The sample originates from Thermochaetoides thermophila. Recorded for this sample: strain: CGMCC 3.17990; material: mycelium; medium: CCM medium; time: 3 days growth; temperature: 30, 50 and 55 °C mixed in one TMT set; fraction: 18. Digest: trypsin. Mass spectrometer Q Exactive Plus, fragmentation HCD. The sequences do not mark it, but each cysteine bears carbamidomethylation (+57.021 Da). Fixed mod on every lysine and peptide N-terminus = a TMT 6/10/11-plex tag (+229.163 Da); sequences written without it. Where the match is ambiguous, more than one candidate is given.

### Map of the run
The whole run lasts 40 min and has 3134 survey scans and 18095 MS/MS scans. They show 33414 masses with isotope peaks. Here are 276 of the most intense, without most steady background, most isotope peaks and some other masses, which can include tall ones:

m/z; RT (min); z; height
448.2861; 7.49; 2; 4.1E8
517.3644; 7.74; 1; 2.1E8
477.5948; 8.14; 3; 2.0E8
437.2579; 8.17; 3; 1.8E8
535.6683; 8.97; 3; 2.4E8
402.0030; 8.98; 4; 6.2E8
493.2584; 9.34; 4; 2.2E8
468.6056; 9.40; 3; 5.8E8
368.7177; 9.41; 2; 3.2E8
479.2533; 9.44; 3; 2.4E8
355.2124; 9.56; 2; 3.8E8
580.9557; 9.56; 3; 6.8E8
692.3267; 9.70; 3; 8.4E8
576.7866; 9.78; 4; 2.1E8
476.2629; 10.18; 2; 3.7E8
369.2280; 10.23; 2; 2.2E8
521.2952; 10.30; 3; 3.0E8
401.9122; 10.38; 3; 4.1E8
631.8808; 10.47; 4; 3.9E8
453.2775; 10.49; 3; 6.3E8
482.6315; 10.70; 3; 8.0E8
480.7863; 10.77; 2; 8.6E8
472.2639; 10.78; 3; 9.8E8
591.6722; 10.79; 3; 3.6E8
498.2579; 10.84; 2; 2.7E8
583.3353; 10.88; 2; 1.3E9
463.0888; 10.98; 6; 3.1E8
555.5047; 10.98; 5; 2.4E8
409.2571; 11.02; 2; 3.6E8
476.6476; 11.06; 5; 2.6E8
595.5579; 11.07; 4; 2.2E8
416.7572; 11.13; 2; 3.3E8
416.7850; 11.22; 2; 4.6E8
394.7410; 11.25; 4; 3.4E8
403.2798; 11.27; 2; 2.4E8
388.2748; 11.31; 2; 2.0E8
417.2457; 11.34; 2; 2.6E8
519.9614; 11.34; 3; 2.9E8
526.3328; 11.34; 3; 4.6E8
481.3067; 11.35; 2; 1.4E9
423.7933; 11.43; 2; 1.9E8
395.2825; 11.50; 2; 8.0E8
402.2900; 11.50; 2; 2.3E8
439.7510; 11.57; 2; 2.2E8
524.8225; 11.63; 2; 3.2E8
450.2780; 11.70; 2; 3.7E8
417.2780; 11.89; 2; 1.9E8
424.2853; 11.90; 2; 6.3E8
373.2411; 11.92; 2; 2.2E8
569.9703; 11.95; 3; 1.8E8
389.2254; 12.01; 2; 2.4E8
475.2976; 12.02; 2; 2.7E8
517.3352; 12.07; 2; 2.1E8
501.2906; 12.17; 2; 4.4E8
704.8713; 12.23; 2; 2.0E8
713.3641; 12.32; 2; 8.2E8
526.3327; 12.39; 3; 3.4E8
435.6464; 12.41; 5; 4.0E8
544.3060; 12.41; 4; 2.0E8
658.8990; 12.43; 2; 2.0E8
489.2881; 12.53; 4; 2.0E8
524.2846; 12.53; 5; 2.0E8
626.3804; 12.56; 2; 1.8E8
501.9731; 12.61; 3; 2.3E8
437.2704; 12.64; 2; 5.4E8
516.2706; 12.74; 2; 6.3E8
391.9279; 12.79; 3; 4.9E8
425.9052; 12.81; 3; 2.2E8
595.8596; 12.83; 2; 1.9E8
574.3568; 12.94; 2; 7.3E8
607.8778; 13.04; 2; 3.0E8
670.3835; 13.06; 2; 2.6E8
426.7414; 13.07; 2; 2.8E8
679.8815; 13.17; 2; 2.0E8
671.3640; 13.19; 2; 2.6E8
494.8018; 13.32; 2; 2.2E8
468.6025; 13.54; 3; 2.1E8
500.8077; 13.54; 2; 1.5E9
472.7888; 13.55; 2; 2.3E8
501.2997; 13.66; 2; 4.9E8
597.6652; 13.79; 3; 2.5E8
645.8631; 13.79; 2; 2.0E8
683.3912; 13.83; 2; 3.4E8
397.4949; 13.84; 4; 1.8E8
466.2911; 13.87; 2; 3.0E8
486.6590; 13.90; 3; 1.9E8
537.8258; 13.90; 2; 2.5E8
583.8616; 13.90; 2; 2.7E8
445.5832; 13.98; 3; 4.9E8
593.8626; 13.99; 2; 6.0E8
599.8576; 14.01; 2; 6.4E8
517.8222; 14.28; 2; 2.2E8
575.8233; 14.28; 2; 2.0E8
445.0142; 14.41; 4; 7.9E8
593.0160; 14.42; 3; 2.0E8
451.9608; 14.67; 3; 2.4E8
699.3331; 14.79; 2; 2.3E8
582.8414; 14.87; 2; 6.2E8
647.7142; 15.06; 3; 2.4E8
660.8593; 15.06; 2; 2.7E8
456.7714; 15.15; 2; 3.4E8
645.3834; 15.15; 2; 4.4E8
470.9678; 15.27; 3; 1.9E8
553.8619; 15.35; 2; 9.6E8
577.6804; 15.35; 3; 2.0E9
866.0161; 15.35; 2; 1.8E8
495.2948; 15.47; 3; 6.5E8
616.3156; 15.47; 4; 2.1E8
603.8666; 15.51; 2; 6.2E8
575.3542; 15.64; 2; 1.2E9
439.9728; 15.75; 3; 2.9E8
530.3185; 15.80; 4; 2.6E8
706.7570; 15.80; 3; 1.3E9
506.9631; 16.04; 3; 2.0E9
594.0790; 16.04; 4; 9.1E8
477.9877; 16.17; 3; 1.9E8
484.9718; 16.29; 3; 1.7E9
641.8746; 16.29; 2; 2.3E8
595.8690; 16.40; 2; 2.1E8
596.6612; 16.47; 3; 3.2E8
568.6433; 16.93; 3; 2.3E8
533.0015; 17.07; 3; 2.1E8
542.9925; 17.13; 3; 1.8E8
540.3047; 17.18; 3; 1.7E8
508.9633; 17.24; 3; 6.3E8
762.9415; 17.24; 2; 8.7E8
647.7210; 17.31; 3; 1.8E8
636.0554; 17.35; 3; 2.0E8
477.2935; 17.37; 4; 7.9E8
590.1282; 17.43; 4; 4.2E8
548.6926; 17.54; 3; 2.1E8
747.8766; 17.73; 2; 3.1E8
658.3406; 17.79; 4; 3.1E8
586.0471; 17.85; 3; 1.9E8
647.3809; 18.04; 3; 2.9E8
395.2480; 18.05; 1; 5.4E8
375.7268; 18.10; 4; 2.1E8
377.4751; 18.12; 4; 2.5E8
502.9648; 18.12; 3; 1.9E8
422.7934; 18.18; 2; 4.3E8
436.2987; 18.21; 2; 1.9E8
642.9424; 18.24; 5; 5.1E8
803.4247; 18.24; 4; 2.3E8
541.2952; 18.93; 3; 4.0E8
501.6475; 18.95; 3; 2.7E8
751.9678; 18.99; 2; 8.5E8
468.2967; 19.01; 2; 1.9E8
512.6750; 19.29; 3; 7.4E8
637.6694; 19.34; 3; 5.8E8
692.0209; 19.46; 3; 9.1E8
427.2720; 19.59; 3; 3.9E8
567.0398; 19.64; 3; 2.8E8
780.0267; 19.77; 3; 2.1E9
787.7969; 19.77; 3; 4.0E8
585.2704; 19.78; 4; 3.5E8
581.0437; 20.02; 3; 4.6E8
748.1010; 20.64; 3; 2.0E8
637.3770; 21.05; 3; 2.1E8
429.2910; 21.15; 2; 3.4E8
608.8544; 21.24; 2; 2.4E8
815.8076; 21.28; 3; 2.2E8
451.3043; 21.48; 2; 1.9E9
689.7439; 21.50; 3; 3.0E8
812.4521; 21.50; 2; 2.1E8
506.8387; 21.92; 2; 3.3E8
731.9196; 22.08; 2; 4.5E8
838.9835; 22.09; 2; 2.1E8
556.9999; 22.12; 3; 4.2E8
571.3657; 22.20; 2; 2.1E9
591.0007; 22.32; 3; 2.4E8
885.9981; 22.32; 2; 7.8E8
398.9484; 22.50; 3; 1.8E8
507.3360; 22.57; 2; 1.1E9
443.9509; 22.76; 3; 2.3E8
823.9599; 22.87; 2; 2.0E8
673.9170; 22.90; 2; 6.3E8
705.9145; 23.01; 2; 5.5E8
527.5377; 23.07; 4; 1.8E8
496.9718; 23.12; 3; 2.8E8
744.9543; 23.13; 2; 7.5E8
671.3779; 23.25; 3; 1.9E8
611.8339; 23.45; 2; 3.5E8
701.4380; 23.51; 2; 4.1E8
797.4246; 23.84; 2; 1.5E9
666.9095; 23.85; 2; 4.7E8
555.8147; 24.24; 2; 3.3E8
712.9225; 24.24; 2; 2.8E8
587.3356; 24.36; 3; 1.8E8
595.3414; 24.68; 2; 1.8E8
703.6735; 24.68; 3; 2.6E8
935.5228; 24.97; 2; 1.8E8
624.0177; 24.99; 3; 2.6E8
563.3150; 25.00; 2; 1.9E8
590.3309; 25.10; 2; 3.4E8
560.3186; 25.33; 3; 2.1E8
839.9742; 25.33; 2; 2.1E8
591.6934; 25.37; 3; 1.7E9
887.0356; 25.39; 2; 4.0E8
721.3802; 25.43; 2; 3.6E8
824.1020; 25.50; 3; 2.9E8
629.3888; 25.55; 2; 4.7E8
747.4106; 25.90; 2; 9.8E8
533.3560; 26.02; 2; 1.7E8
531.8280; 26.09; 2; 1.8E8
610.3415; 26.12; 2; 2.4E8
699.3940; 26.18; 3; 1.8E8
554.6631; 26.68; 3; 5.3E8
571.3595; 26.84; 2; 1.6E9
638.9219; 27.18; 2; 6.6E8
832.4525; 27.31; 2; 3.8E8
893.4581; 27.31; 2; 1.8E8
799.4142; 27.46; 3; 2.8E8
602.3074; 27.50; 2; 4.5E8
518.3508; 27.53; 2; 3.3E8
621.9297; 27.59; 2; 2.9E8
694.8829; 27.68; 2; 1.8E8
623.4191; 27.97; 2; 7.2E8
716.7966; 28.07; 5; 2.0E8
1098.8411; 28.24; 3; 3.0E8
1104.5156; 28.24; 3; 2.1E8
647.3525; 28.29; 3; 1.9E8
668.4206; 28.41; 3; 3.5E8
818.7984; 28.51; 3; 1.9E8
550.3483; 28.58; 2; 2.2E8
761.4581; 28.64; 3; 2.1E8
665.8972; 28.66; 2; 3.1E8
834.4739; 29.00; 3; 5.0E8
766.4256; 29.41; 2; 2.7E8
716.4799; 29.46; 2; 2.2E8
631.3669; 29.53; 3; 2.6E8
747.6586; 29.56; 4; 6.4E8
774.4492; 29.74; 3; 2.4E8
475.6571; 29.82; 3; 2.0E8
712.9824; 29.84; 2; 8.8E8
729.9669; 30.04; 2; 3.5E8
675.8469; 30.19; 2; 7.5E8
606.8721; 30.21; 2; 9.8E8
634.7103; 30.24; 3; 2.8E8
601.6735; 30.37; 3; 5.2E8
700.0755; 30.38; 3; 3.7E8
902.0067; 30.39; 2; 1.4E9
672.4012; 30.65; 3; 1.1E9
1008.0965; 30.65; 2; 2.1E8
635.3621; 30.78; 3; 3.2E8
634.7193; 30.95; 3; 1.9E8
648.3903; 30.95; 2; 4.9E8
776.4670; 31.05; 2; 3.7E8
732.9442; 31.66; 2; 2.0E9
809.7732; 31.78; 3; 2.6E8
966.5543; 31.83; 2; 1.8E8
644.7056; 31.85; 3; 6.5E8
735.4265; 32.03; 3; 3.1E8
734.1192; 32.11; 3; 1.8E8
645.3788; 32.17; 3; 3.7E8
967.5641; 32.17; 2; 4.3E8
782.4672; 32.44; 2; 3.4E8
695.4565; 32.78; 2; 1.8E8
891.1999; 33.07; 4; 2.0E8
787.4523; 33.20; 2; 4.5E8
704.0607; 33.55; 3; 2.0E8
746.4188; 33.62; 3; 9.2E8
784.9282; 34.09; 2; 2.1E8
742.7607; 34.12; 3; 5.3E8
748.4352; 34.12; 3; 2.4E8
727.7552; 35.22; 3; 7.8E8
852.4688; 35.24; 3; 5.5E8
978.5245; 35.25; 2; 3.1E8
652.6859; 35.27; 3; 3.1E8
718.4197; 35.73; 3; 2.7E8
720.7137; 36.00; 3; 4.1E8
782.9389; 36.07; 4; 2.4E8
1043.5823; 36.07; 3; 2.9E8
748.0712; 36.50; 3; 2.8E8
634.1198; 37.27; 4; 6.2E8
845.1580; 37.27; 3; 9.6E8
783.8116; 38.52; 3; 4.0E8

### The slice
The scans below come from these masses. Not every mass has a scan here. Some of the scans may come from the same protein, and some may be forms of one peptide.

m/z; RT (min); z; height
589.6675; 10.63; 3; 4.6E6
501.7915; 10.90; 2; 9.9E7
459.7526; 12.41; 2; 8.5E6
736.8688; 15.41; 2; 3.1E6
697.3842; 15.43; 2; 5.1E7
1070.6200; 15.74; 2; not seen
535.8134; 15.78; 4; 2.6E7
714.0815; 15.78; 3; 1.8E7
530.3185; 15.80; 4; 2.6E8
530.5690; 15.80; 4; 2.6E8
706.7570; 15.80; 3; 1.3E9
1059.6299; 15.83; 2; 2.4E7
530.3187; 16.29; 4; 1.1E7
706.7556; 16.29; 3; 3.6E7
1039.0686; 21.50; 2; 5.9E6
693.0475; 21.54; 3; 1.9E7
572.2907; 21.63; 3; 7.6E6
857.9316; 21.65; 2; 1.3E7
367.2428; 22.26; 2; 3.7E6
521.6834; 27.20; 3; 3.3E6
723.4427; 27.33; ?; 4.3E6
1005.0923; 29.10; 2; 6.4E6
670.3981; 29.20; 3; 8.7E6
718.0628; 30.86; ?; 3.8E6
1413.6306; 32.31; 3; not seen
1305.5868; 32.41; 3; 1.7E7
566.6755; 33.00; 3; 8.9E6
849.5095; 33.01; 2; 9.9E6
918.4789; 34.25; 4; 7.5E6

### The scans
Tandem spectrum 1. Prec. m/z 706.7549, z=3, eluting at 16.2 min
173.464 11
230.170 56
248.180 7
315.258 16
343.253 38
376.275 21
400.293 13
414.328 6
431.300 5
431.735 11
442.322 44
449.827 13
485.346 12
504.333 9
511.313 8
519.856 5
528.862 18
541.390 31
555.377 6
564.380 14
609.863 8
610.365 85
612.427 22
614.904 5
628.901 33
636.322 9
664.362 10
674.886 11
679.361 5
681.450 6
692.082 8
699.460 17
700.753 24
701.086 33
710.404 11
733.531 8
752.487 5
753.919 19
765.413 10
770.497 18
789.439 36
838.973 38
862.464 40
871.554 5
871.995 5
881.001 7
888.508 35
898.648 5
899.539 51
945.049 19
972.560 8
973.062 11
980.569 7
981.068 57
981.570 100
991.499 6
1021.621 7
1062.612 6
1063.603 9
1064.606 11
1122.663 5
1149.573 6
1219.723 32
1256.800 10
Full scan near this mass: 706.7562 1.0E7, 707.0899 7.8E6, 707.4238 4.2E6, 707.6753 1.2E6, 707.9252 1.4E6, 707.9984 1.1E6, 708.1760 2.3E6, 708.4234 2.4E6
Peptide candidates: {"KLVVASAEPTCQK": "very strong"}
Peak labels: 230.170 = intact tag; 862.464 = y5+; 701.086 = prec-NH3+++; 628.901 = b8++; 700.753 = prec-H2O+++; 376.275 = y1+; 528.862 = b6++; 564.380 = b7++; 400.293 = b3++; 449.827 = b4++; 485.346 = b5++; 431.735 = y5++; 1256.800 = b8+; 664.362 = y3+; 765.413 = y4+; 504.333 = y2+; 555.377 = b7-H2O++; 1149.573 = y8+; 991.499 = y6+; 871.995 = b12++; 898.648 = b4+; 519.856 = b6-H2O++

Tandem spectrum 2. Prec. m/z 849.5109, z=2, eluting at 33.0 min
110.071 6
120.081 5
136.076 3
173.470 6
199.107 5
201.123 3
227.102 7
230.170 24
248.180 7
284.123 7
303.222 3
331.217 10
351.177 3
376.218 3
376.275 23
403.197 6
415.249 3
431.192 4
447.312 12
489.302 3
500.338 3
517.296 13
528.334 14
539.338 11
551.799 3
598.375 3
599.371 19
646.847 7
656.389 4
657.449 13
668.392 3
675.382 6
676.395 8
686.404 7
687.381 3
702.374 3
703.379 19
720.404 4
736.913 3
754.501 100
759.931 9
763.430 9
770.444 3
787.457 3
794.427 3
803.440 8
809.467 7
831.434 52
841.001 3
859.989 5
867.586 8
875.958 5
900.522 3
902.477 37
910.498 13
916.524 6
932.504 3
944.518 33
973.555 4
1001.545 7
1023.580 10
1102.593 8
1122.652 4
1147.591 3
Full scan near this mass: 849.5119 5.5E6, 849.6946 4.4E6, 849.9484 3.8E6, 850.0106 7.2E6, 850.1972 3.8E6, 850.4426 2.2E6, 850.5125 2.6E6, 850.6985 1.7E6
Peptide candidates: {"TWWQIPPIAK": "very strong"}
Peak labels: 754.501 = y5+; 831.434 = b4+; 944.518 = b5+; 230.170 = intact tag; 376.275 = y1+; 703.379 = b3+; 657.449 = y4+; 517.296 = b2+; 447.312 = y2+; 331.217 = b1+; 867.586 = y6+; 803.440 = a4+; 916.524 = a5+; 675.382 = a3+; 841.001 = prec-NH3++; 303.222 = a1+; 489.302 = a2+

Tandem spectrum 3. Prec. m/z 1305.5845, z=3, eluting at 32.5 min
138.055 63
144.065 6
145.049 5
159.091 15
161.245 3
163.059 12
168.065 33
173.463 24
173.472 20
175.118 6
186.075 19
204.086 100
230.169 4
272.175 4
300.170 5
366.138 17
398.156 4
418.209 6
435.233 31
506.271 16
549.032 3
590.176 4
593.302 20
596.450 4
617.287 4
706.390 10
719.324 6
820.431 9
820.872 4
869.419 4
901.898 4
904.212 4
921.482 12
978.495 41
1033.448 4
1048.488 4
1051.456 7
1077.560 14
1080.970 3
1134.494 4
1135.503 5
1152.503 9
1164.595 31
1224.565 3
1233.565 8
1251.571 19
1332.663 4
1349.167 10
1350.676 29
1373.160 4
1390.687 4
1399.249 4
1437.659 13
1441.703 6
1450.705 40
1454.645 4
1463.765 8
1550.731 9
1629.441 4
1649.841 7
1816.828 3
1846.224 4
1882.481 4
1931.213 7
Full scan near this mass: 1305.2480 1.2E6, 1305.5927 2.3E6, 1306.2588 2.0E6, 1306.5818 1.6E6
Peptide candidates: not identified

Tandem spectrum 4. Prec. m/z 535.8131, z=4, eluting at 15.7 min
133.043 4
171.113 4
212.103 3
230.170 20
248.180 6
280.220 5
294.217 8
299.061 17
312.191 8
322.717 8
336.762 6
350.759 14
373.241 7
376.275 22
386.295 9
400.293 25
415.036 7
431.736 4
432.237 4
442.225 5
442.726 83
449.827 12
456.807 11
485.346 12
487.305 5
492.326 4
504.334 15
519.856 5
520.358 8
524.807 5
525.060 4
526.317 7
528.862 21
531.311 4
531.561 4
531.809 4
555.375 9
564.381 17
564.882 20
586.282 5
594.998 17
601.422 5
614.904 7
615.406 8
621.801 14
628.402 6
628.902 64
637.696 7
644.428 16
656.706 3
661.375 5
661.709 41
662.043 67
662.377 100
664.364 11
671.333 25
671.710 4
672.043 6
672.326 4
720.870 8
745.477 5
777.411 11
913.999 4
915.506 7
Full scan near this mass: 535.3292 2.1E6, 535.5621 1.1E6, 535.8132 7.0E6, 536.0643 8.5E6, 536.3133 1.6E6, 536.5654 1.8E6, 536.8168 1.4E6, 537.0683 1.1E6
Compared with scan 1, this peptide measures about 21.98 Da heavier. Recurring here: that scan's b4++, b5++, b6++, b7++, y1+, y2+, y3+ and y5++.
Peptide candidates: {"KLVVASAEPTCQK with a sodium ion in place of a proton (+21.982 Da); the site is not settled": "strong"}
Peak labels: 671.333 = y10++; 400.293 = b3++; 376.275 = y1+; 528.862 = b6++; 230.170 = intact tag; 564.882 = b7++ 13C; 564.381 = b7++; 504.334 = y2+; 621.801 = y9++; 350.759 = b2++; 449.827 = b4++; 485.346 = b5++; 777.411 = y12++; 664.364 = y3+; 555.375 = b7-H2O++; 720.870 = y11++; 294.217 = b1++; 586.282 = y8++; 487.305 = y2-NH3+; 519.856 = b6-H2O++; 432.237 = y5++ 13C; 431.736 = y5++; 531.809 = prec-NH3++++ 13C; 531.561 = prec-NH3++++; 531.311 = prec-H2O++++; 133.043 = Imm-C(cam)

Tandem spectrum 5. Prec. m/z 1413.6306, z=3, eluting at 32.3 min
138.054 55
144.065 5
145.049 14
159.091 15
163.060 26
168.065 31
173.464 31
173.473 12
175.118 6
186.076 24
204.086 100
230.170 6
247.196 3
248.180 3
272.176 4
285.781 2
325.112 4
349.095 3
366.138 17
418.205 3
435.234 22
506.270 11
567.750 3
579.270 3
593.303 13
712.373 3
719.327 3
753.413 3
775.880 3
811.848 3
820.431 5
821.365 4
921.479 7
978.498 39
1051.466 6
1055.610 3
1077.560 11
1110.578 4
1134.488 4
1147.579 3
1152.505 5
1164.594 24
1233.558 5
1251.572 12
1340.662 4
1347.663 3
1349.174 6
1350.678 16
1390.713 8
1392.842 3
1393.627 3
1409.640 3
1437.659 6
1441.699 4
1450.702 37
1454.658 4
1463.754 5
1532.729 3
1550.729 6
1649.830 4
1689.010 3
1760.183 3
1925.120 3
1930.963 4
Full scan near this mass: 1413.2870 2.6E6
Peptide candidates: unassigned

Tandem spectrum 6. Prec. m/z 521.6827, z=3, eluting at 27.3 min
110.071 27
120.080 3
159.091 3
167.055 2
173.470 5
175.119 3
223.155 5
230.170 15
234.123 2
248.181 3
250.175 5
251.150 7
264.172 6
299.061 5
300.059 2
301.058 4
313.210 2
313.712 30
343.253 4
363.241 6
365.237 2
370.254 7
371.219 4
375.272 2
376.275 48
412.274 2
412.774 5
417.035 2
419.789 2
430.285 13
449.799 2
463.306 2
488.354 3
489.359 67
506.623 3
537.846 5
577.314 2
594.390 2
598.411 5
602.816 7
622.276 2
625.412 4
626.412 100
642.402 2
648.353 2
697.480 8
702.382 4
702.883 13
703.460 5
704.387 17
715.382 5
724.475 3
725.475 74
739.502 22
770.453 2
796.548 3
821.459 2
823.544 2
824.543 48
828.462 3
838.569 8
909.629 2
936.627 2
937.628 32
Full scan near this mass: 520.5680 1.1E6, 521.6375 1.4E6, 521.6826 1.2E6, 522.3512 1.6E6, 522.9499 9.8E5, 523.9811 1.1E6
Peptide candidates: {"LSPVVVLHLK": "very strong"}
Peak labels: 626.412 = b4+; 725.475 = b5+; 489.359 = y2+; 824.543 = b6+; 376.275 = y1+; 937.628 = b7+; 313.712 = y3++; 110.071 = Imm-H; 739.502 = y4+; 230.170 = intact tag; 430.285 = b2+; 697.480 = a5+; 838.569 = y5+; 251.150 = LH internal; 370.254 = y4++; 598.411 = a4+; 537.846 = b8++; 223.155 = LH-CO internal; 343.253 = b1+; 796.548 = a6+; 594.390 = b9++; 419.789 = y5++; 909.629 = a7+; 412.274 = b2-H2O+

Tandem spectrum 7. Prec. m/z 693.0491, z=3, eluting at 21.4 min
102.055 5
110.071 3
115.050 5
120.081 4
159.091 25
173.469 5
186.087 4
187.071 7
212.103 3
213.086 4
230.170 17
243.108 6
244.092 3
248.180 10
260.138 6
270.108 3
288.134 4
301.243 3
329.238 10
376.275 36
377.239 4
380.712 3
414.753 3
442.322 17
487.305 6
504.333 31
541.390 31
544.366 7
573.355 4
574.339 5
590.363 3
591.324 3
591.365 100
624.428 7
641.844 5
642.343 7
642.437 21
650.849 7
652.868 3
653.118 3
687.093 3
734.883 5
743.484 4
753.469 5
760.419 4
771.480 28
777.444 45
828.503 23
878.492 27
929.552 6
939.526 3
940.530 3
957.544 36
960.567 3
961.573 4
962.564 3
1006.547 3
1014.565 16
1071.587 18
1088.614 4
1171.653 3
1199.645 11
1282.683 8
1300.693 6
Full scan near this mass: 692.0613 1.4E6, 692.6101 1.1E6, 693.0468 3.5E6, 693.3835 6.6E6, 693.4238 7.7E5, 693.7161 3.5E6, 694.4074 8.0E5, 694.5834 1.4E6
Peptide candidates: {"VIVTEGEGGQTWSQK": "very strong"}
Peak labels: 591.365 = y3+; 777.444 = y4+; 376.275 = y1+; 957.544 = b7+; 541.390 = b3+; 504.333 = y2+; 771.480 = b5+; 878.492 = y5+; 159.091 = Imm-W; 828.503 = b6+; 642.437 = b4+; 1071.587 = b9+; 230.170 = intact tag; 442.322 = b2+; 1014.565 = b8+; 1199.645 = b10+; 329.238 = b1+; 1282.683 = b11-H2O+; 187.071 = EG internal; 624.428 = b4-H2O+; 260.138 = TW-CO internal; 487.305 = y2-NH3+; 1300.693 = b11+; 929.552 = a7+; 243.108 = GGQ internal; 574.339 = y3-NH3+; 753.469 = b5-H2O+; 102.055 = Imm-E; 115.050 = GG internal; 288.134 = TW internal; 186.087 = GQ internal; 573.355 = y3-H2O+; 760.419 = y4-NH3+; 743.484 = a5+; 940.530 = b7-H2O+ 13C; 380.712 = y4-NH3++; 244.092 = GEG internal; 301.243 = a1+; 1171.653 = a10+; 939.526 = b7-H2O+; 1006.547 = y6+

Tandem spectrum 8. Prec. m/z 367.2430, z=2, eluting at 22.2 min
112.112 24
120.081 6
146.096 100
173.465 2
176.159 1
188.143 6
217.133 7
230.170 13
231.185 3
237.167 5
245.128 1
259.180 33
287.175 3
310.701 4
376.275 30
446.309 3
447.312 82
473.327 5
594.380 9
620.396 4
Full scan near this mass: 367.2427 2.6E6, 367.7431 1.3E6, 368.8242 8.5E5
Peptide candidates: none found

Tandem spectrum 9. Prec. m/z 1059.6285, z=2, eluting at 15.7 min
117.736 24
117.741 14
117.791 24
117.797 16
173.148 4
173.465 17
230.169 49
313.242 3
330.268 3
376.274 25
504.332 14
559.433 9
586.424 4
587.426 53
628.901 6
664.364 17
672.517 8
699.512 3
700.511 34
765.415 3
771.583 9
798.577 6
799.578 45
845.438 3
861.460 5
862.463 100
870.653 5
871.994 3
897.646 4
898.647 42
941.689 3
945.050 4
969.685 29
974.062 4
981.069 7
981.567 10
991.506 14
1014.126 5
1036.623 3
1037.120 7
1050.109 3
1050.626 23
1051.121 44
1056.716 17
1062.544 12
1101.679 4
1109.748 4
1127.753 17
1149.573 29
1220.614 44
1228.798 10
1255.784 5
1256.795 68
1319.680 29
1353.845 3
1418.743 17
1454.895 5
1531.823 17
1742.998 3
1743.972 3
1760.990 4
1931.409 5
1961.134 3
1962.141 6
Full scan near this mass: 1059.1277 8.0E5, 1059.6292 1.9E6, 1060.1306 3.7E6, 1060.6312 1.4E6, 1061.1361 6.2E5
Same neutral mass as scan 1, in a different charge state and at about the same time. Recurring here: that scan's b12++, y1+, y2+, y3+, y4+, y5+, y6+ and y8+.
Peptide candidates: {"KLVVASAEPTCQK": "very strong"}
Peak labels: 862.463 = y5+; 1256.795 = b8+; 587.426 = b1+; 230.169 = intact tag; 799.578 = b3+; 1220.614 = y9+; 1051.121 = prec-NH3++; 898.647 = b4+; 700.511 = b2+; 1319.680 = y10+; 1149.573 = y8+; 969.685 = b5+; 376.274 = y1+; 1050.626 = prec-H2O++; 664.364 = y3+; 1418.743 = y11+; 1127.753 = b7+; 1531.823 = y12+; 1056.716 = b6+; 991.506 = y6+; 504.332 = y2+; 1062.544 = y7+; 1228.798 = a8+; 771.583 = a3+; 559.433 = a1+; 672.517 = a2+; 628.901 = b8++; 1454.895 = b10+; 870.653 = a4+; 1109.748 = b7-H2O+; 765.415 = y4+; 1742.998 = b12+; 845.438 = y5-NH3+; 1353.845 = b9+; 871.994 = b12++; 941.689 = a5+

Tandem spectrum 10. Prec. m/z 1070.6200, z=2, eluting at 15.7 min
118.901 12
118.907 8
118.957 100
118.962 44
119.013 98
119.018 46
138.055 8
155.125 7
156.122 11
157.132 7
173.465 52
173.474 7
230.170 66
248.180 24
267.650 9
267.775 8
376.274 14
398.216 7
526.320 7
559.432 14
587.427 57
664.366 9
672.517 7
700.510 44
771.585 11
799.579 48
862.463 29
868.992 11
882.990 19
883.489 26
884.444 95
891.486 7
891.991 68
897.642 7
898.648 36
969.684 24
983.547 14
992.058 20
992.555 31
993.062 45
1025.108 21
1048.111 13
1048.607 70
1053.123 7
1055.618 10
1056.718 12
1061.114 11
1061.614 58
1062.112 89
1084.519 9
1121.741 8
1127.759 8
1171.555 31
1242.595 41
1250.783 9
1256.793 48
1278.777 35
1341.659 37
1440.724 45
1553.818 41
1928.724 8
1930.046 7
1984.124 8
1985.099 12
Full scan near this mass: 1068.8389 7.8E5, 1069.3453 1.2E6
Against scan 1, this peptide measures about 21.98 Da heavier. Shared peaks include that scan's b4+, y1+, y3+ and y5+. Shifted by that mass, divided by the ion's charge: that scan's b8+ to 1278.777, b12++ to 882.990, y8+ to 1171.555.
Peptide candidates: {"KLVVASAEPTCQK + a sodium ion in place of a proton (+21.982 Da) (site open)": "strong"}
Peak labels: 1062.112 = prec-NH3++; 230.170 = intact tag; 1061.614 = prec-H2O++; 587.427 = b1+; 799.579 = b3+; 1440.724 = y11+; 700.510 = b2+; 1242.595 = y9+; 1553.818 = y12+; 1341.659 = y10+; 898.648 = b4+; 1278.777 = b8+; 1171.555 = y8+; 862.463 = y5+; 883.489 = b12++ 13C; 969.684 = b5+; 882.990 = b12++; 376.274 = y1+; 559.432 = a1+; 1056.718 = b6+; 771.585 = a3+; 1250.783 = a8+; 664.366 = y3+; 1084.519 = y7+; 1127.759 = b7+; 672.517 = a2+

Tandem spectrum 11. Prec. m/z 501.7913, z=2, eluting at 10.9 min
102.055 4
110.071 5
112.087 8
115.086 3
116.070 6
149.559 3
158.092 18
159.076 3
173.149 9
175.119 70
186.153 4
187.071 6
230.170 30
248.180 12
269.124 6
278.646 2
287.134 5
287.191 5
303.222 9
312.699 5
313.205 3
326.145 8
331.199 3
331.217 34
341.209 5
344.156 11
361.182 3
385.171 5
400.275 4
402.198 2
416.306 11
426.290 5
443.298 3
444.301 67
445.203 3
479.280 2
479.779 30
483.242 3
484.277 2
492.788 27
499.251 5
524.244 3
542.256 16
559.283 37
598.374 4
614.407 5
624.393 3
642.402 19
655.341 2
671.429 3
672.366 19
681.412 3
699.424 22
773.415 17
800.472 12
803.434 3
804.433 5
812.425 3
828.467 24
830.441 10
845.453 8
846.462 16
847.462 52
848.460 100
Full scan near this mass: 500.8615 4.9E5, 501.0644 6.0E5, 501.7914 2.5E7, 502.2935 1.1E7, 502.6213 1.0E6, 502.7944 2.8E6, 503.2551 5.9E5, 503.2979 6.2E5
Peptide candidates: {"TLPTGER": "very strong"}
Peak labels: 175.119 = y1+; 444.301 = b2+; 559.283 = y5+; 331.217 = b1+; 230.170 = intact tag; 492.788 = prec-H2O++; 828.467 = b6+; 699.424 = b5+; 642.402 = b4+; 672.366 = y6+; 158.092 = y1-NH3+; 542.256 = y5-NH3+; 800.472 = a6+; 344.156 = y3-NH3+; 416.306 = a2+; 303.222 = a1+; 112.087 = Imm-R-NH3; 187.071 = GE internal; 385.171 = PTGE internal; 426.290 = b2-H2O+; 614.407 = a4+; 287.134 = y2-NH3+; 102.055 = Imm-E; 361.182 = y3+; 624.393 = b4-H2O+; 445.203 = y4-NH3+; 159.076 = TG internal; 681.412 = b5-H2O+; 671.429 = a5+; 655.341 = y6-NH3+

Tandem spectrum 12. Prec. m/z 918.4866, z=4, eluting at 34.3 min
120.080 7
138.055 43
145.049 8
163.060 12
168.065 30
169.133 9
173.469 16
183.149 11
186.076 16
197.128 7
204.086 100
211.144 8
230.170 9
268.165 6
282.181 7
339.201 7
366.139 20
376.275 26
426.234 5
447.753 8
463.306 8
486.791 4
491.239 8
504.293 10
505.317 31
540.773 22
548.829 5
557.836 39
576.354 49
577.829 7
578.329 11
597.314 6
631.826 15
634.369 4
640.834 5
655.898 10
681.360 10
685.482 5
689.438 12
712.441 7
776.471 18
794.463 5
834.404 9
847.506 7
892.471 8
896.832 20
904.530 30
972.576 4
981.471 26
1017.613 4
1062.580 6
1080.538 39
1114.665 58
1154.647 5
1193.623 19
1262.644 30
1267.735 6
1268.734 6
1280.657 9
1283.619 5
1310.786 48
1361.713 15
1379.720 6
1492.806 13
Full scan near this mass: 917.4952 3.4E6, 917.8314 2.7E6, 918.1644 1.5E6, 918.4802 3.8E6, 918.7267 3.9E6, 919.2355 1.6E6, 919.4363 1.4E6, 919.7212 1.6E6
Peptide candidates: unassigned

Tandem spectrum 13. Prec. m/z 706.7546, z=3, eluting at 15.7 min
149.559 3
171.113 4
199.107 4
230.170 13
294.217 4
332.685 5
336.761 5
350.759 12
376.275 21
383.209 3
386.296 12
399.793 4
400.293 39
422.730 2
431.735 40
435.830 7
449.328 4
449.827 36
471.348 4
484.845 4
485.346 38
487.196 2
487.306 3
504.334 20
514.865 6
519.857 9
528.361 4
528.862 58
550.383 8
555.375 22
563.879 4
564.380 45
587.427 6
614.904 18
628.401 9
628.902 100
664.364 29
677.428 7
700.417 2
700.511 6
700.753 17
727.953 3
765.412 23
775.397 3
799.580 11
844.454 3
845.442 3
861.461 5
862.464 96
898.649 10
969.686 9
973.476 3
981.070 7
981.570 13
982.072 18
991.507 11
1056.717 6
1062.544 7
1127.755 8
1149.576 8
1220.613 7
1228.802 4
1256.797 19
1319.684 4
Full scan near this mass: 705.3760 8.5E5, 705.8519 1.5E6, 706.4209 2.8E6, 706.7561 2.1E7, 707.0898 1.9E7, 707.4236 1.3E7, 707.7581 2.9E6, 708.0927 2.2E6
Same neutral mass as scan 9, in a different charge state and at about the same time. The peaks in common include scan 9's y3+, y4+, y5+, y6+, y7+, y8+, y9+ and y10+.
Peptide candidates: {"KLVVASAEPTCQK": "very strong"}
Peak labels: 628.902 = b8++; 862.464 = y5+; 528.862 = b6++; 564.380 = b7++; 431.735 = y5++; 400.293 = b3++; 485.346 = b5++; 449.827 = b4++; 664.364 = y3+; 765.412 = y4+; 555.375 = b7-H2O++; 376.275 = y1+; 504.334 = y2+; 1256.797 = b8+; 700.753 = prec-H2O+++; 230.170 = intact tag; 350.759 = b2++; 991.507 = y6+; 799.580 = b3+; 898.649 = b4+; 519.857 = b6-H2O++; 969.686 = b5+; 1149.576 = y8+; 1127.755 = b7+; 677.428 = b9++; 1220.613 = y9+; 1062.544 = y7+; 1056.717 = b6+; 587.427 = b1+; 700.511 = b2+; 332.685 = y3++; 171.113 = VA internal; 199.107 = PT internal; 1228.802 = a8+; 1319.684 = y10+; 294.217 = b1++; 383.209 = y4++; 487.306 = y2-NH3+; 844.454 = y5-H2O+; 727.953 = b10++; 845.442 = y5-NH3+; 422.730 = y5-H2O++; 487.196 = PTCQ internal

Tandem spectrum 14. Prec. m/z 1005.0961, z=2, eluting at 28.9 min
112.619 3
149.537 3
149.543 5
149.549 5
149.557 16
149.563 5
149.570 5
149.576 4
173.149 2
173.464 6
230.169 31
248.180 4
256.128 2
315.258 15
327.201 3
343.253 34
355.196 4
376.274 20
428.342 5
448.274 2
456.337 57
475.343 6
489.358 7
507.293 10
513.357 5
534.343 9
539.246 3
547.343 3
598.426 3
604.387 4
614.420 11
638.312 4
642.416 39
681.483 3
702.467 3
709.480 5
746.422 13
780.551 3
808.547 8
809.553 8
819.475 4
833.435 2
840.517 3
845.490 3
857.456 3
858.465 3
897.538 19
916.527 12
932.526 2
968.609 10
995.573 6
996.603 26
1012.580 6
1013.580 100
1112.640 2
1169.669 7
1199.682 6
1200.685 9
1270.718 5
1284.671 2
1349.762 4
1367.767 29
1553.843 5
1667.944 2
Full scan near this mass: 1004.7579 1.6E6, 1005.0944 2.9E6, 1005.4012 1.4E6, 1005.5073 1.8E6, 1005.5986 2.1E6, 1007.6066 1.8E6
Peptide candidates: {"IIWPTGVPPAGSQ[+0.9840]VK": "very strong"}
Peak labels: 1013.580 = y8+; 456.337 = b2+; 642.416 = b3+; 343.253 = b1+; 230.169 = intact tag; 1367.767 = y12+; 996.603 = b7+; 376.274 = y1+; 897.538 = b6+; 315.258 = a1+; 916.527 = y7+; 614.420 = a3+; 507.293 = y8++; 968.609 = a7+; 1169.669 = y10+; 475.343 = y2+; 995.573 = y8-H2O+; 1553.843 = y13+; 1270.718 = y11+; 428.342 = a2+; 604.387 = y3+; 1349.762 = y12-H2O+; 355.196 = PTGV internal; 819.475 = y6+; 539.246 = PPAGSQ[+0.9840] internal; 840.517 = b5+; 1112.640 = y9+; 256.128 = PTG internal

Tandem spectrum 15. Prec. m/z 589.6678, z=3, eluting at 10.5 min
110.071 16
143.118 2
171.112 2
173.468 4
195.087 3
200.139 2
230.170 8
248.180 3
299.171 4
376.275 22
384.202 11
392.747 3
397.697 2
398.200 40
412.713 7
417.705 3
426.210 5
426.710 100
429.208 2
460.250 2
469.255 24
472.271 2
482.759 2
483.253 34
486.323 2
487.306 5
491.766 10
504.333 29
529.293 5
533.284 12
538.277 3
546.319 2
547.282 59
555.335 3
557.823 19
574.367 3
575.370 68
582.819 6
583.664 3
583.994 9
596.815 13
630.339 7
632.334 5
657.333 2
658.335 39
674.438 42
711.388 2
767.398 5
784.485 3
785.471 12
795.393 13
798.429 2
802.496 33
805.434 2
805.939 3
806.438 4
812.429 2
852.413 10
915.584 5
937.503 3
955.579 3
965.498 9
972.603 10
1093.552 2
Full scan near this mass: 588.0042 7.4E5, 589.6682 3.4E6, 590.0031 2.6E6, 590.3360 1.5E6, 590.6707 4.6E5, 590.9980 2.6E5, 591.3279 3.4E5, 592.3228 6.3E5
Peptide candidates: {"NQGEHGIQVAQK": "very strong"}
Peak labels: 426.710 = b6++; 575.370 = y3+; 547.282 = b8++; 674.438 = y4+; 398.200 = b5++; 658.335 = b4+; 483.253 = b7++; 802.496 = y5+; 504.333 = y2+; 376.275 = y1+; 110.071 = Imm-H; 795.393 = b5+; 596.815 = b9++; 785.471 = y5-NH3+; 852.413 = b6+; 972.603 = y7+; 965.498 = b7+; 583.994 = prec-NH3+++; 230.170 = intact tag; 630.339 = a4+; 915.584 = y6+; 487.306 = y2-NH3+; 632.334 = b10++; 529.293 = b3+; 767.398 = a5+; 299.171 = GIQ internal; 417.705 = b6-H2O++; 538.277 = b8-H2O++; 937.503 = a7+; 195.087 = HG internal; 555.335 = y8++; 955.579 = y7-NH3+; 583.664 = prec-H2O+++; 472.271 = b2+; 143.118 = GI-CO internal; 1093.552 = b8+; 171.112 = GI internal; 486.323 = y2-H2O+

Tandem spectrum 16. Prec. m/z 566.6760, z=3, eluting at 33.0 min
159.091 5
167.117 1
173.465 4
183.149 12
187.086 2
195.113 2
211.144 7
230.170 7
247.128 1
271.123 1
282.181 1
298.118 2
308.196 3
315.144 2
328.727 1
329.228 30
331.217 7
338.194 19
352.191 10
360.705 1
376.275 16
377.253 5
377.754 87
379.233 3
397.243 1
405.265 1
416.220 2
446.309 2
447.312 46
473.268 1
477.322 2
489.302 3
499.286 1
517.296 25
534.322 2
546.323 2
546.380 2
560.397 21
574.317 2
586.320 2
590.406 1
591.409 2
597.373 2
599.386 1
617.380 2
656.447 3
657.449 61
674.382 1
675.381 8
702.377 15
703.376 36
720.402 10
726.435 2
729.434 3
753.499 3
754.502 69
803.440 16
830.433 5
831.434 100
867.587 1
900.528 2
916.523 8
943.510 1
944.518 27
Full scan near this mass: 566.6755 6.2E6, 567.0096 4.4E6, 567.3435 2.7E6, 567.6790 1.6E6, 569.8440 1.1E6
Same neutral mass as scan 2, at another charge and at about the same time. Shared peaks include that scan's b3+, b4+, b5+, y1+, y2+, y4+, y5+ and y6+.
Peptide candidates: {"TWWQIPPIAK": "very strong"}
Peak labels: 831.434 = b4+; 377.754 = y5++; 754.502 = y5+; 657.449 = y4+; 447.312 = y2+; 703.376 = b3+; 329.228 = y4++; 944.518 = b5+; 517.296 = b2+; 560.397 = y3+; 376.275 = y1+; 803.440 = a4+; 183.149 = IP-CO internal; 916.523 = a5+; 675.381 = a3+; 230.170 = intact tag; 211.144 = IP internal; 331.217 = b1+; 159.091 = Imm-W; 489.302 = a2+; 379.233 = PPIA internal; 308.196 = IPP internal; 195.113 = PP internal; 315.144 = WQ internal; 867.587 = y6+; 167.117 = PP-CO internal; 282.181 = PIA internal; 499.286 = b2-H2O+

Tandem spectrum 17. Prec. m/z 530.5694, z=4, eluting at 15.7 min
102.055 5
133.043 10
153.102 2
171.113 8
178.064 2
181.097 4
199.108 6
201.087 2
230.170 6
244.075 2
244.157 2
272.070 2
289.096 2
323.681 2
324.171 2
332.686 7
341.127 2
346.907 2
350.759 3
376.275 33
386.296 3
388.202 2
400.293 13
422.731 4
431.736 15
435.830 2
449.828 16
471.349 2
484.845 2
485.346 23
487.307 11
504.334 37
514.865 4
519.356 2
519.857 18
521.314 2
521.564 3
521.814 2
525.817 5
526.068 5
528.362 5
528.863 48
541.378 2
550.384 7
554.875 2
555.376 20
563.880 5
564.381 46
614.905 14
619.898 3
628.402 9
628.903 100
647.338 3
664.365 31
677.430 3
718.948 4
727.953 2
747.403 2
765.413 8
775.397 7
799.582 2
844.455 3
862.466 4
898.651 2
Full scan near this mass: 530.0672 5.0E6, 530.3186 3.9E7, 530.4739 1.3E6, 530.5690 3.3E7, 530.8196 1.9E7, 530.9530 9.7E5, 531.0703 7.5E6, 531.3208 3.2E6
Peptide candidates: {"KLVVASAEPTCQK picked at isotope +1": "very strong"}
Peak labels: 628.903 = b8++; 528.863 = b6++; 564.381 = b7++; 504.334 = y2+; 376.275 = y1+; 664.365 = y3+; 485.346 = b5++; 555.376 = b7-H2O++; 519.857 = b6-H2O++; 449.828 = b4++; 431.736 = y5++; 400.293 = b3++; 487.307 = y2-NH3+; 133.043 = Imm-C(cam); 171.113 = VA internal; 765.413 = y4+; 332.686 = y3++; 230.170 = intact tag; 199.108 = PT internal; 525.817 = prec-H2O++++; 526.068 = prec-NH3++++; 102.055 = Imm-E; 718.948 = b10-H2O++; 181.097 = PT-H2O internal; 422.731 = y5-H2O++; 862.466 = y5+; 350.759 = b2++; 677.430 = b9++; 647.338 = y3-NH3+; 844.455 = y5-H2O+; 619.898 = b8-H2O++; 727.953 = b10++; 244.157 = y2-NH3++; 324.171 = y3-NH3++; 289.096 = CQ internal; 799.582 = b3+; 201.087 = AE internal; 898.651 = b4+; 747.403 = y4-H2O+

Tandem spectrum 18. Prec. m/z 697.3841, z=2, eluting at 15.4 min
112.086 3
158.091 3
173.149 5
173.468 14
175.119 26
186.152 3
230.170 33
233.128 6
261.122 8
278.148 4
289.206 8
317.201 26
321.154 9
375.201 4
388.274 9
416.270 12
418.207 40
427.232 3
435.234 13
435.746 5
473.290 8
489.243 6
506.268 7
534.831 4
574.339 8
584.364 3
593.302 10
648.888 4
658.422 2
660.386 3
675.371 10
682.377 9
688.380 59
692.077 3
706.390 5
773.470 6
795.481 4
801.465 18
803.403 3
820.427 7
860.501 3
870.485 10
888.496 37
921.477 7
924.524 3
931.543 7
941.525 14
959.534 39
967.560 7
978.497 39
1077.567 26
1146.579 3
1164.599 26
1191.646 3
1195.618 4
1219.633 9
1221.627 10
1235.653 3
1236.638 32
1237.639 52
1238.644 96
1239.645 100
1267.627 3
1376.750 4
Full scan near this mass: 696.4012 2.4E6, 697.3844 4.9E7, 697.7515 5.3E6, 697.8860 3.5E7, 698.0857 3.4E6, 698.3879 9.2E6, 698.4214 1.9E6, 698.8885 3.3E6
Peptide candidates: {"SVGTNISAPYR": "very strong"}
Peak labels: 688.380 = b5+; 418.207 = y3-NH3+; 959.534 = b8+; 978.497 = y9+; 888.496 = b7+; 230.170 = intact tag; 1077.567 = y10+; 317.201 = b1+; 175.119 = y1+; 801.465 = b6+; 941.525 = b8-H2O+; 435.234 = y3+; 416.270 = b2+; 593.302 = y5+; 870.485 = b7-H2O+; 321.154 = y2-NH3+; 388.274 = a2+; 574.339 = b4+; 261.122 = PY internal; 289.206 = a1+; 473.290 = b3+; 921.477 = y8+; 931.543 = a8+; 506.268 = y4+; 820.427 = y7+; 233.128 = PY-CO internal; 773.470 = a6+; 489.243 = y4-NH3+; 706.390 = y6+; 860.501 = a7+; 803.403 = y7-NH3+; 158.091 = y1-NH3+; 660.386 = a5+; 112.086 = Imm-R-NH3

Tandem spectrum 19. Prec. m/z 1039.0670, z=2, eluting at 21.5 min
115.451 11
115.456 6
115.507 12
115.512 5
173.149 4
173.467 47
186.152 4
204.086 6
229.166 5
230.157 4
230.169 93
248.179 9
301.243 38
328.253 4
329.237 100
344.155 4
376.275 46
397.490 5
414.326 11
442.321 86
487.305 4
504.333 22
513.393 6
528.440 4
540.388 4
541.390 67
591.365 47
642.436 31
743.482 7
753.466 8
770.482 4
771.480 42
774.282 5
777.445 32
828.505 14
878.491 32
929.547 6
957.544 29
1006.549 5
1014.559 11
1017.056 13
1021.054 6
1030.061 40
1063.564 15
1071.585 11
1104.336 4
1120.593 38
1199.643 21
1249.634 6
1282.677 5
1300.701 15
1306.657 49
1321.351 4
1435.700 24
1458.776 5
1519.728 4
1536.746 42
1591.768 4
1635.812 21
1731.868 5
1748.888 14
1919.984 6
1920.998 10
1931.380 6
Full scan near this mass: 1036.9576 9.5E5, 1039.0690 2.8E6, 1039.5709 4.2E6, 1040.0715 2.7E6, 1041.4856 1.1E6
The same neutral mass as scan 7, at another charge and at about the same time. Shared peaks include that scan's b10+, b11+, y1+, y2+, y3+, y4+, y5+ and y6+.
Peptide candidates: {"VIVTEGEGGQTWSQK": "very strong"}
Peak labels: 329.237 = b1+; 230.169 = intact tag; 442.321 = b2+; 541.390 = b3+; 1306.657 = y10+; 591.365 = y3+; 376.275 = y1+; 1536.746 = y12+; 771.480 = b5+; 1030.061 = prec-H2O++; 1120.593 = y8+; 301.243 = a1+; 777.445 = y4+; 878.491 = y5+; 642.436 = b4+; 957.544 = b7+; 1435.700 = y11+; 504.333 = y2+; 1635.812 = y13+; 1199.643 = b10+; 1063.564 = y7+; 1300.701 = b11+; 1748.888 = y14+; 828.505 = b6+; 1071.585 = b9+; 1014.559 = b8+; 414.326 = a2+; 753.466 = b5-H2O+; 743.482 = a5+; 1249.634 = y9+; 929.547 = a7+; 513.393 = a3+; 1282.677 = b11-H2O+; 1731.868 = y14-NH3+; 1006.549 = y6+; 344.155 = GGQT internal; 1519.728 = y12-NH3+; 487.305 = y2-NH3+

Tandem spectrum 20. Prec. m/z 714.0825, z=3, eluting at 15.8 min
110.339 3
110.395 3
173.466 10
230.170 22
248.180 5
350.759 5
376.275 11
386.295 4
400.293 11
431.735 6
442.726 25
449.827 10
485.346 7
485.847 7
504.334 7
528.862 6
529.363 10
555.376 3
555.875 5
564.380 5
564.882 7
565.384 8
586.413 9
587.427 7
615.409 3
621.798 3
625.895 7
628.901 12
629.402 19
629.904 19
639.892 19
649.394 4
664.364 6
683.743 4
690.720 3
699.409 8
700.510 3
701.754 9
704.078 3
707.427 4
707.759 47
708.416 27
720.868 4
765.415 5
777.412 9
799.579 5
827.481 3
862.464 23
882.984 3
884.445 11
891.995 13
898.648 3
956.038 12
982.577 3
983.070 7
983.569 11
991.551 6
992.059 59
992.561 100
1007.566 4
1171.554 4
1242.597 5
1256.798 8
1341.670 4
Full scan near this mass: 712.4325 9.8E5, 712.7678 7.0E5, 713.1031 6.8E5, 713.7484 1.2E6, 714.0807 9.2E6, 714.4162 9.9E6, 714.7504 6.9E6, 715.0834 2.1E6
The same neutral mass as scan 10, at another charge and at about the same time. Shared peaks include scan 10's b4+, b12++, y1+, y3+, y5+, y8+, y9+ and y10+.
Peptide candidates: {"KLVVASAEPTCQK + a sodium ion in place of a proton (+21.982 Da) (site open)": "strong"}
Peak labels: 862.464 = y5+; 230.170 = intact tag; 639.892 = b8++; 376.275 = y1+; 400.293 = b3++; 449.827 = b4++; 777.412 = y12++; 485.847 = b5++ 13C; 587.427 = b1+; 485.346 = b5++; 504.334 = y2+; 664.364 = y3+; 528.862 = b6++; 431.735 = y5++; 799.579 = b3+; 350.759 = b2++; 1242.597 = y9+; 564.380 = b7++; 765.415 = y4+; 1171.554 = y8+; 1341.670 = y10+; 720.868 = y11++; 700.510 = b2+; 898.648 = b4+; 555.376 = b7-H2O++; 882.984 = b12++; 621.798 = y9++

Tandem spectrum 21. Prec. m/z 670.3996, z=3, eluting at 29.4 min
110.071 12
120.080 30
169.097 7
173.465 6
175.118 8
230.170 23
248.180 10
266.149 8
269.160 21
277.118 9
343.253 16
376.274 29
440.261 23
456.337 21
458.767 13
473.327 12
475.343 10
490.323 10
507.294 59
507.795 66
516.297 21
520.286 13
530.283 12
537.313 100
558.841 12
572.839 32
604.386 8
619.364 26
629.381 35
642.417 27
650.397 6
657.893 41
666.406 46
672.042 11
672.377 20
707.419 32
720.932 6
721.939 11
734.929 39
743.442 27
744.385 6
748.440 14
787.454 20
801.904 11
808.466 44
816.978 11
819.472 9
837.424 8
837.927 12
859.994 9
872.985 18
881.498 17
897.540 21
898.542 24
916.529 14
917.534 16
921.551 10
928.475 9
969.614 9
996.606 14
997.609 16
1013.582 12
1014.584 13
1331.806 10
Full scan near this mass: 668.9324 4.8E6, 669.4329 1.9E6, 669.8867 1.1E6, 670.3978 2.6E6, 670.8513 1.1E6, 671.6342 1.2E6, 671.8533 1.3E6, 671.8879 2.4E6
Same neutral mass as scan 14, in a different charge state and at about the same time. Shared peaks include that scan's b7+, y1+, y2+, y3+, y6+, y7+, y8+ and y8++.
Peptide candidates: {"IIWPTGVPPAGSQ[+0.9840]VK": "very strong"}
Peak labels: 507.795 = y8++ 13C; 507.294 = y8++; 376.274 = y1+; 642.417 = b3+; 230.170 = intact tag; 897.540 = b6+; 456.337 = b2+; 997.609 = b7+ 13C; 343.253 = b1+; 917.534 = y7+ 13C; 996.606 = b7+; 748.440 = y5+; 916.529 = y7+; 458.767 = y7++; 1014.584 = y8+ 13C; 1013.582 = y8+; 475.343 = y2+; 819.472 = y6+; 266.149 = PPA internal; 604.386 = y3+

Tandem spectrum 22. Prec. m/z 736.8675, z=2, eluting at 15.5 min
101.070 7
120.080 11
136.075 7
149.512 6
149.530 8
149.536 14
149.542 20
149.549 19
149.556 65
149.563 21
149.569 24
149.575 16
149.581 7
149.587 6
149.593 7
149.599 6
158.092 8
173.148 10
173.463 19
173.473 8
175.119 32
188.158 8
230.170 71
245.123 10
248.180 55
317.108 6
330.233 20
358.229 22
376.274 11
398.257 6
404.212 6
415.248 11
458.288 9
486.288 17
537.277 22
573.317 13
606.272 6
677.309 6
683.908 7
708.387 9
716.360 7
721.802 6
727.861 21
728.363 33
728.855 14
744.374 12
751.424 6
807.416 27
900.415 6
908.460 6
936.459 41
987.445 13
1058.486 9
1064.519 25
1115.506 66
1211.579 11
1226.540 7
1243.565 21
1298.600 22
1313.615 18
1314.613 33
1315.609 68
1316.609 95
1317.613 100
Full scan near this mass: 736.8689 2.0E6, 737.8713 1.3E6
Peptide candidates: {"QGASYAEQFSR": "very strong"}
Peak labels: 230.170 = intact tag; 1115.506 = y10+; 936.459 = b7+; 728.363 = prec-NH3++; 175.119 = y1+; 807.416 = b6+; 1064.519 = b8+; 1298.600 = b10+; 358.229 = b1+; 537.277 = y4+; 727.861 = prec-H2O++; 330.233 = a1+; 486.288 = b3+; 573.317 = b4+; 987.445 = y8+; 1211.579 = b9+; 415.248 = b2+; 120.080 = Imm-F; 245.123 = y2-NH3+; 1058.486 = y9+; 458.288 = a3+; 158.092 = y1-NH3+; 136.075 = Imm-Y; 101.070 = Imm-Q; 900.415 = y7+; 908.460 = a7+

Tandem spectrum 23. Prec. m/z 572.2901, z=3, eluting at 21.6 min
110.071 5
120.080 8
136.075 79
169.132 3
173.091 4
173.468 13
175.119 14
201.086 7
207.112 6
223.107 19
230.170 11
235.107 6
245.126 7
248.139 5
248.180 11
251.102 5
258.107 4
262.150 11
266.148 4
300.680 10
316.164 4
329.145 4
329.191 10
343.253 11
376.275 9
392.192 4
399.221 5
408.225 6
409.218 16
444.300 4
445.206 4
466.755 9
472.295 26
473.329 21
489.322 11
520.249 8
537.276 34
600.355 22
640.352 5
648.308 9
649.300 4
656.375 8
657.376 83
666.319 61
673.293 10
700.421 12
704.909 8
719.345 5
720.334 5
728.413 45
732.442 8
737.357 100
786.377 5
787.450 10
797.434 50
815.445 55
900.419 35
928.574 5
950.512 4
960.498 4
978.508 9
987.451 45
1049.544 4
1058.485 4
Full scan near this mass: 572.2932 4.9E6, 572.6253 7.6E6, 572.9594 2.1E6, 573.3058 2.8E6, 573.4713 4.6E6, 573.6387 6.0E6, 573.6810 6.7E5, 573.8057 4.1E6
Against scan 22, the neutral mass is about 242.13 Da heavier. Recurring here: that scan's y1+, y4+, y7+, y8+ and y9+. Moved by the same mass: that scan's b1+ to 600.355 (b3+ here), b2+ to 657.376 (b4+ here), b3+ to 728.413 (b5+ here), b4+ to 815.445 (b6+ here), b6+ to 1049.544 (b8+ here).
Peptide candidates: {"LQ[+0.9840]QGASYAEQFSR": "very strong"}
Peak labels: 737.357 = y6+; 657.376 = b4+; 136.075 = Imm-Y; 666.319 = y5+; 815.445 = b6+; 797.434 = b6-H2O+; 728.413 = b5+; 987.451 = y8+; 900.419 = y7+; 537.276 = y4+; 472.295 = b2+; 600.355 = b3+; 223.107 = SY-CO internal; 409.218 = y3+; 175.119 = y1+; 700.421 = a5+; 262.150 = y2+; 230.170 = intact tag; 343.253 = b1+; 787.450 = a6+; 978.508 = b7+; 648.308 = y5-H2O+; 520.249 = y4-NH3+; 120.080 = Imm-F; 245.126 = y2-NH3+; 201.086 = AE internal; 207.112 = YA-CO internal; 235.107 = YA internal; 251.102 = SY internal; 720.334 = y6-NH3+; 640.352 = b4-NH3+; 719.345 = y6-H2O+; 329.145 = AEQ internal; 173.091 = AE-CO internal; 392.192 = y3-NH3+; 1058.485 = y9+; 960.498 = b7-H2O+; 258.107 = Q[+0.9840]Q internal; 444.300 = a2+; 1049.544 = b8+; 950.512 = a7+

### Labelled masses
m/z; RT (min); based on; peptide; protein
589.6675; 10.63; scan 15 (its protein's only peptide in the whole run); NQGEHGIQVAQK; RPR8 (rests on one peptide)
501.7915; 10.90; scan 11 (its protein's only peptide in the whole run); TLPTGER; Peptide transporter-like protein (G0SE47) (rests on one peptide)
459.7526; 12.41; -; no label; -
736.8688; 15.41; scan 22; QGASYAEQFSR; Bys1 family protein (G0S763)
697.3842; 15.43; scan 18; SVGTNISAPYR; Bys1 family protein (G0S763)
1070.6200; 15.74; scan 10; KLVVASAEPTCQK with a sodium ion in place of a proton (+21.982 Da); the site is not settled; Bys1 family protein (G0S763)
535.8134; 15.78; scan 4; KLVVASAEPTCQK, carrying a sodium ion in place of a proton (+21.982 Da) at an undetermined site; Bys1 family protein (G0S763)
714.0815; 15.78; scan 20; KLVVASAEPTCQK and a sodium ion in place of a proton (+21.982 Da), position not fixed by the fragments; Bys1 family protein (G0S763)
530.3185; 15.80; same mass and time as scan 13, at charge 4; KLVVASAEPTCQK; Bys1 family protein (G0S763)
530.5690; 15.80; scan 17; KLVVASAEPTCQK picked at isotope +1; Bys1 family protein (G0S763)
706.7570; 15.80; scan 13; KLVVASAEPTCQK; Bys1 family protein (G0S763)
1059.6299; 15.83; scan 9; KLVVASAEPTCQK; Bys1 family protein (G0S763)
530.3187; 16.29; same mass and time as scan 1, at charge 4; KLVVASAEPTCQK; Bys1 family protein (G0S763)
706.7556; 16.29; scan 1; KLVVASAEPTCQK; Bys1 family protein (G0S763)
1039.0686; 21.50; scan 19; VIVTEGEGGQTWSQK; Homoaconitase, mitochondrial (G0SHD0)
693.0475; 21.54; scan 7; VIVTEGEGGQTWSQK; Homoaconitase, mitochondrial (G0SHD0)
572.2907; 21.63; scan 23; LQ[+0.9840]QGASYAEQFSR; Bys1 family protein (G0S763)
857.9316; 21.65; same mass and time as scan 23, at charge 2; LQ[+0.9840]QGASYAEQFSR; Bys1 family protein (G0S763)
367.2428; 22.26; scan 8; no label; -
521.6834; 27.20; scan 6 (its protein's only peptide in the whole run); LSPVVVLHLK; Zn(2)-C6 fungal-type domain-containing protein (G0SCX9) (rests on one peptide)
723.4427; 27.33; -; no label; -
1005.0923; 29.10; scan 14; IIWPTGVPPAGSQ[+0.9840]VK; Bys1 family protein (G0S763)
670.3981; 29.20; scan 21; IIWPTGVPPAGSQ[+0.9840]VK; Bys1 family protein (G0S763)
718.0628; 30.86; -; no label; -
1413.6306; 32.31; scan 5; no label; -
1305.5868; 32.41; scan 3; no label; -
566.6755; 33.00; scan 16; TWWQIPPIAK; Homoaconitase, mitochondrial (G0SHD0)
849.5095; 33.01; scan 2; TWWQIPPIAK; Homoaconitase, mitochondrial (G0SHD0)
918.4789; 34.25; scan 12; no label; -

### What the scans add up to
- Scans 1, 4, 9, 10, 13, 14, 17, 18, 20, 21, 22 and 23: 5 peptides of Bys1 family protein (CTHT_0027570, G0S763, Chaetomium thermophilum). These scans cover residues 37-60 and 113-140 of its 155 residues.
- Scans 2, 7, 16 and 19: 2 peptides of Homoaconitase, mitochondrial (CTHT_0069590, G0SHD0, Chaetomium thermophilum). These scans cover residues 232-241 and 750-764 of its 791 residues.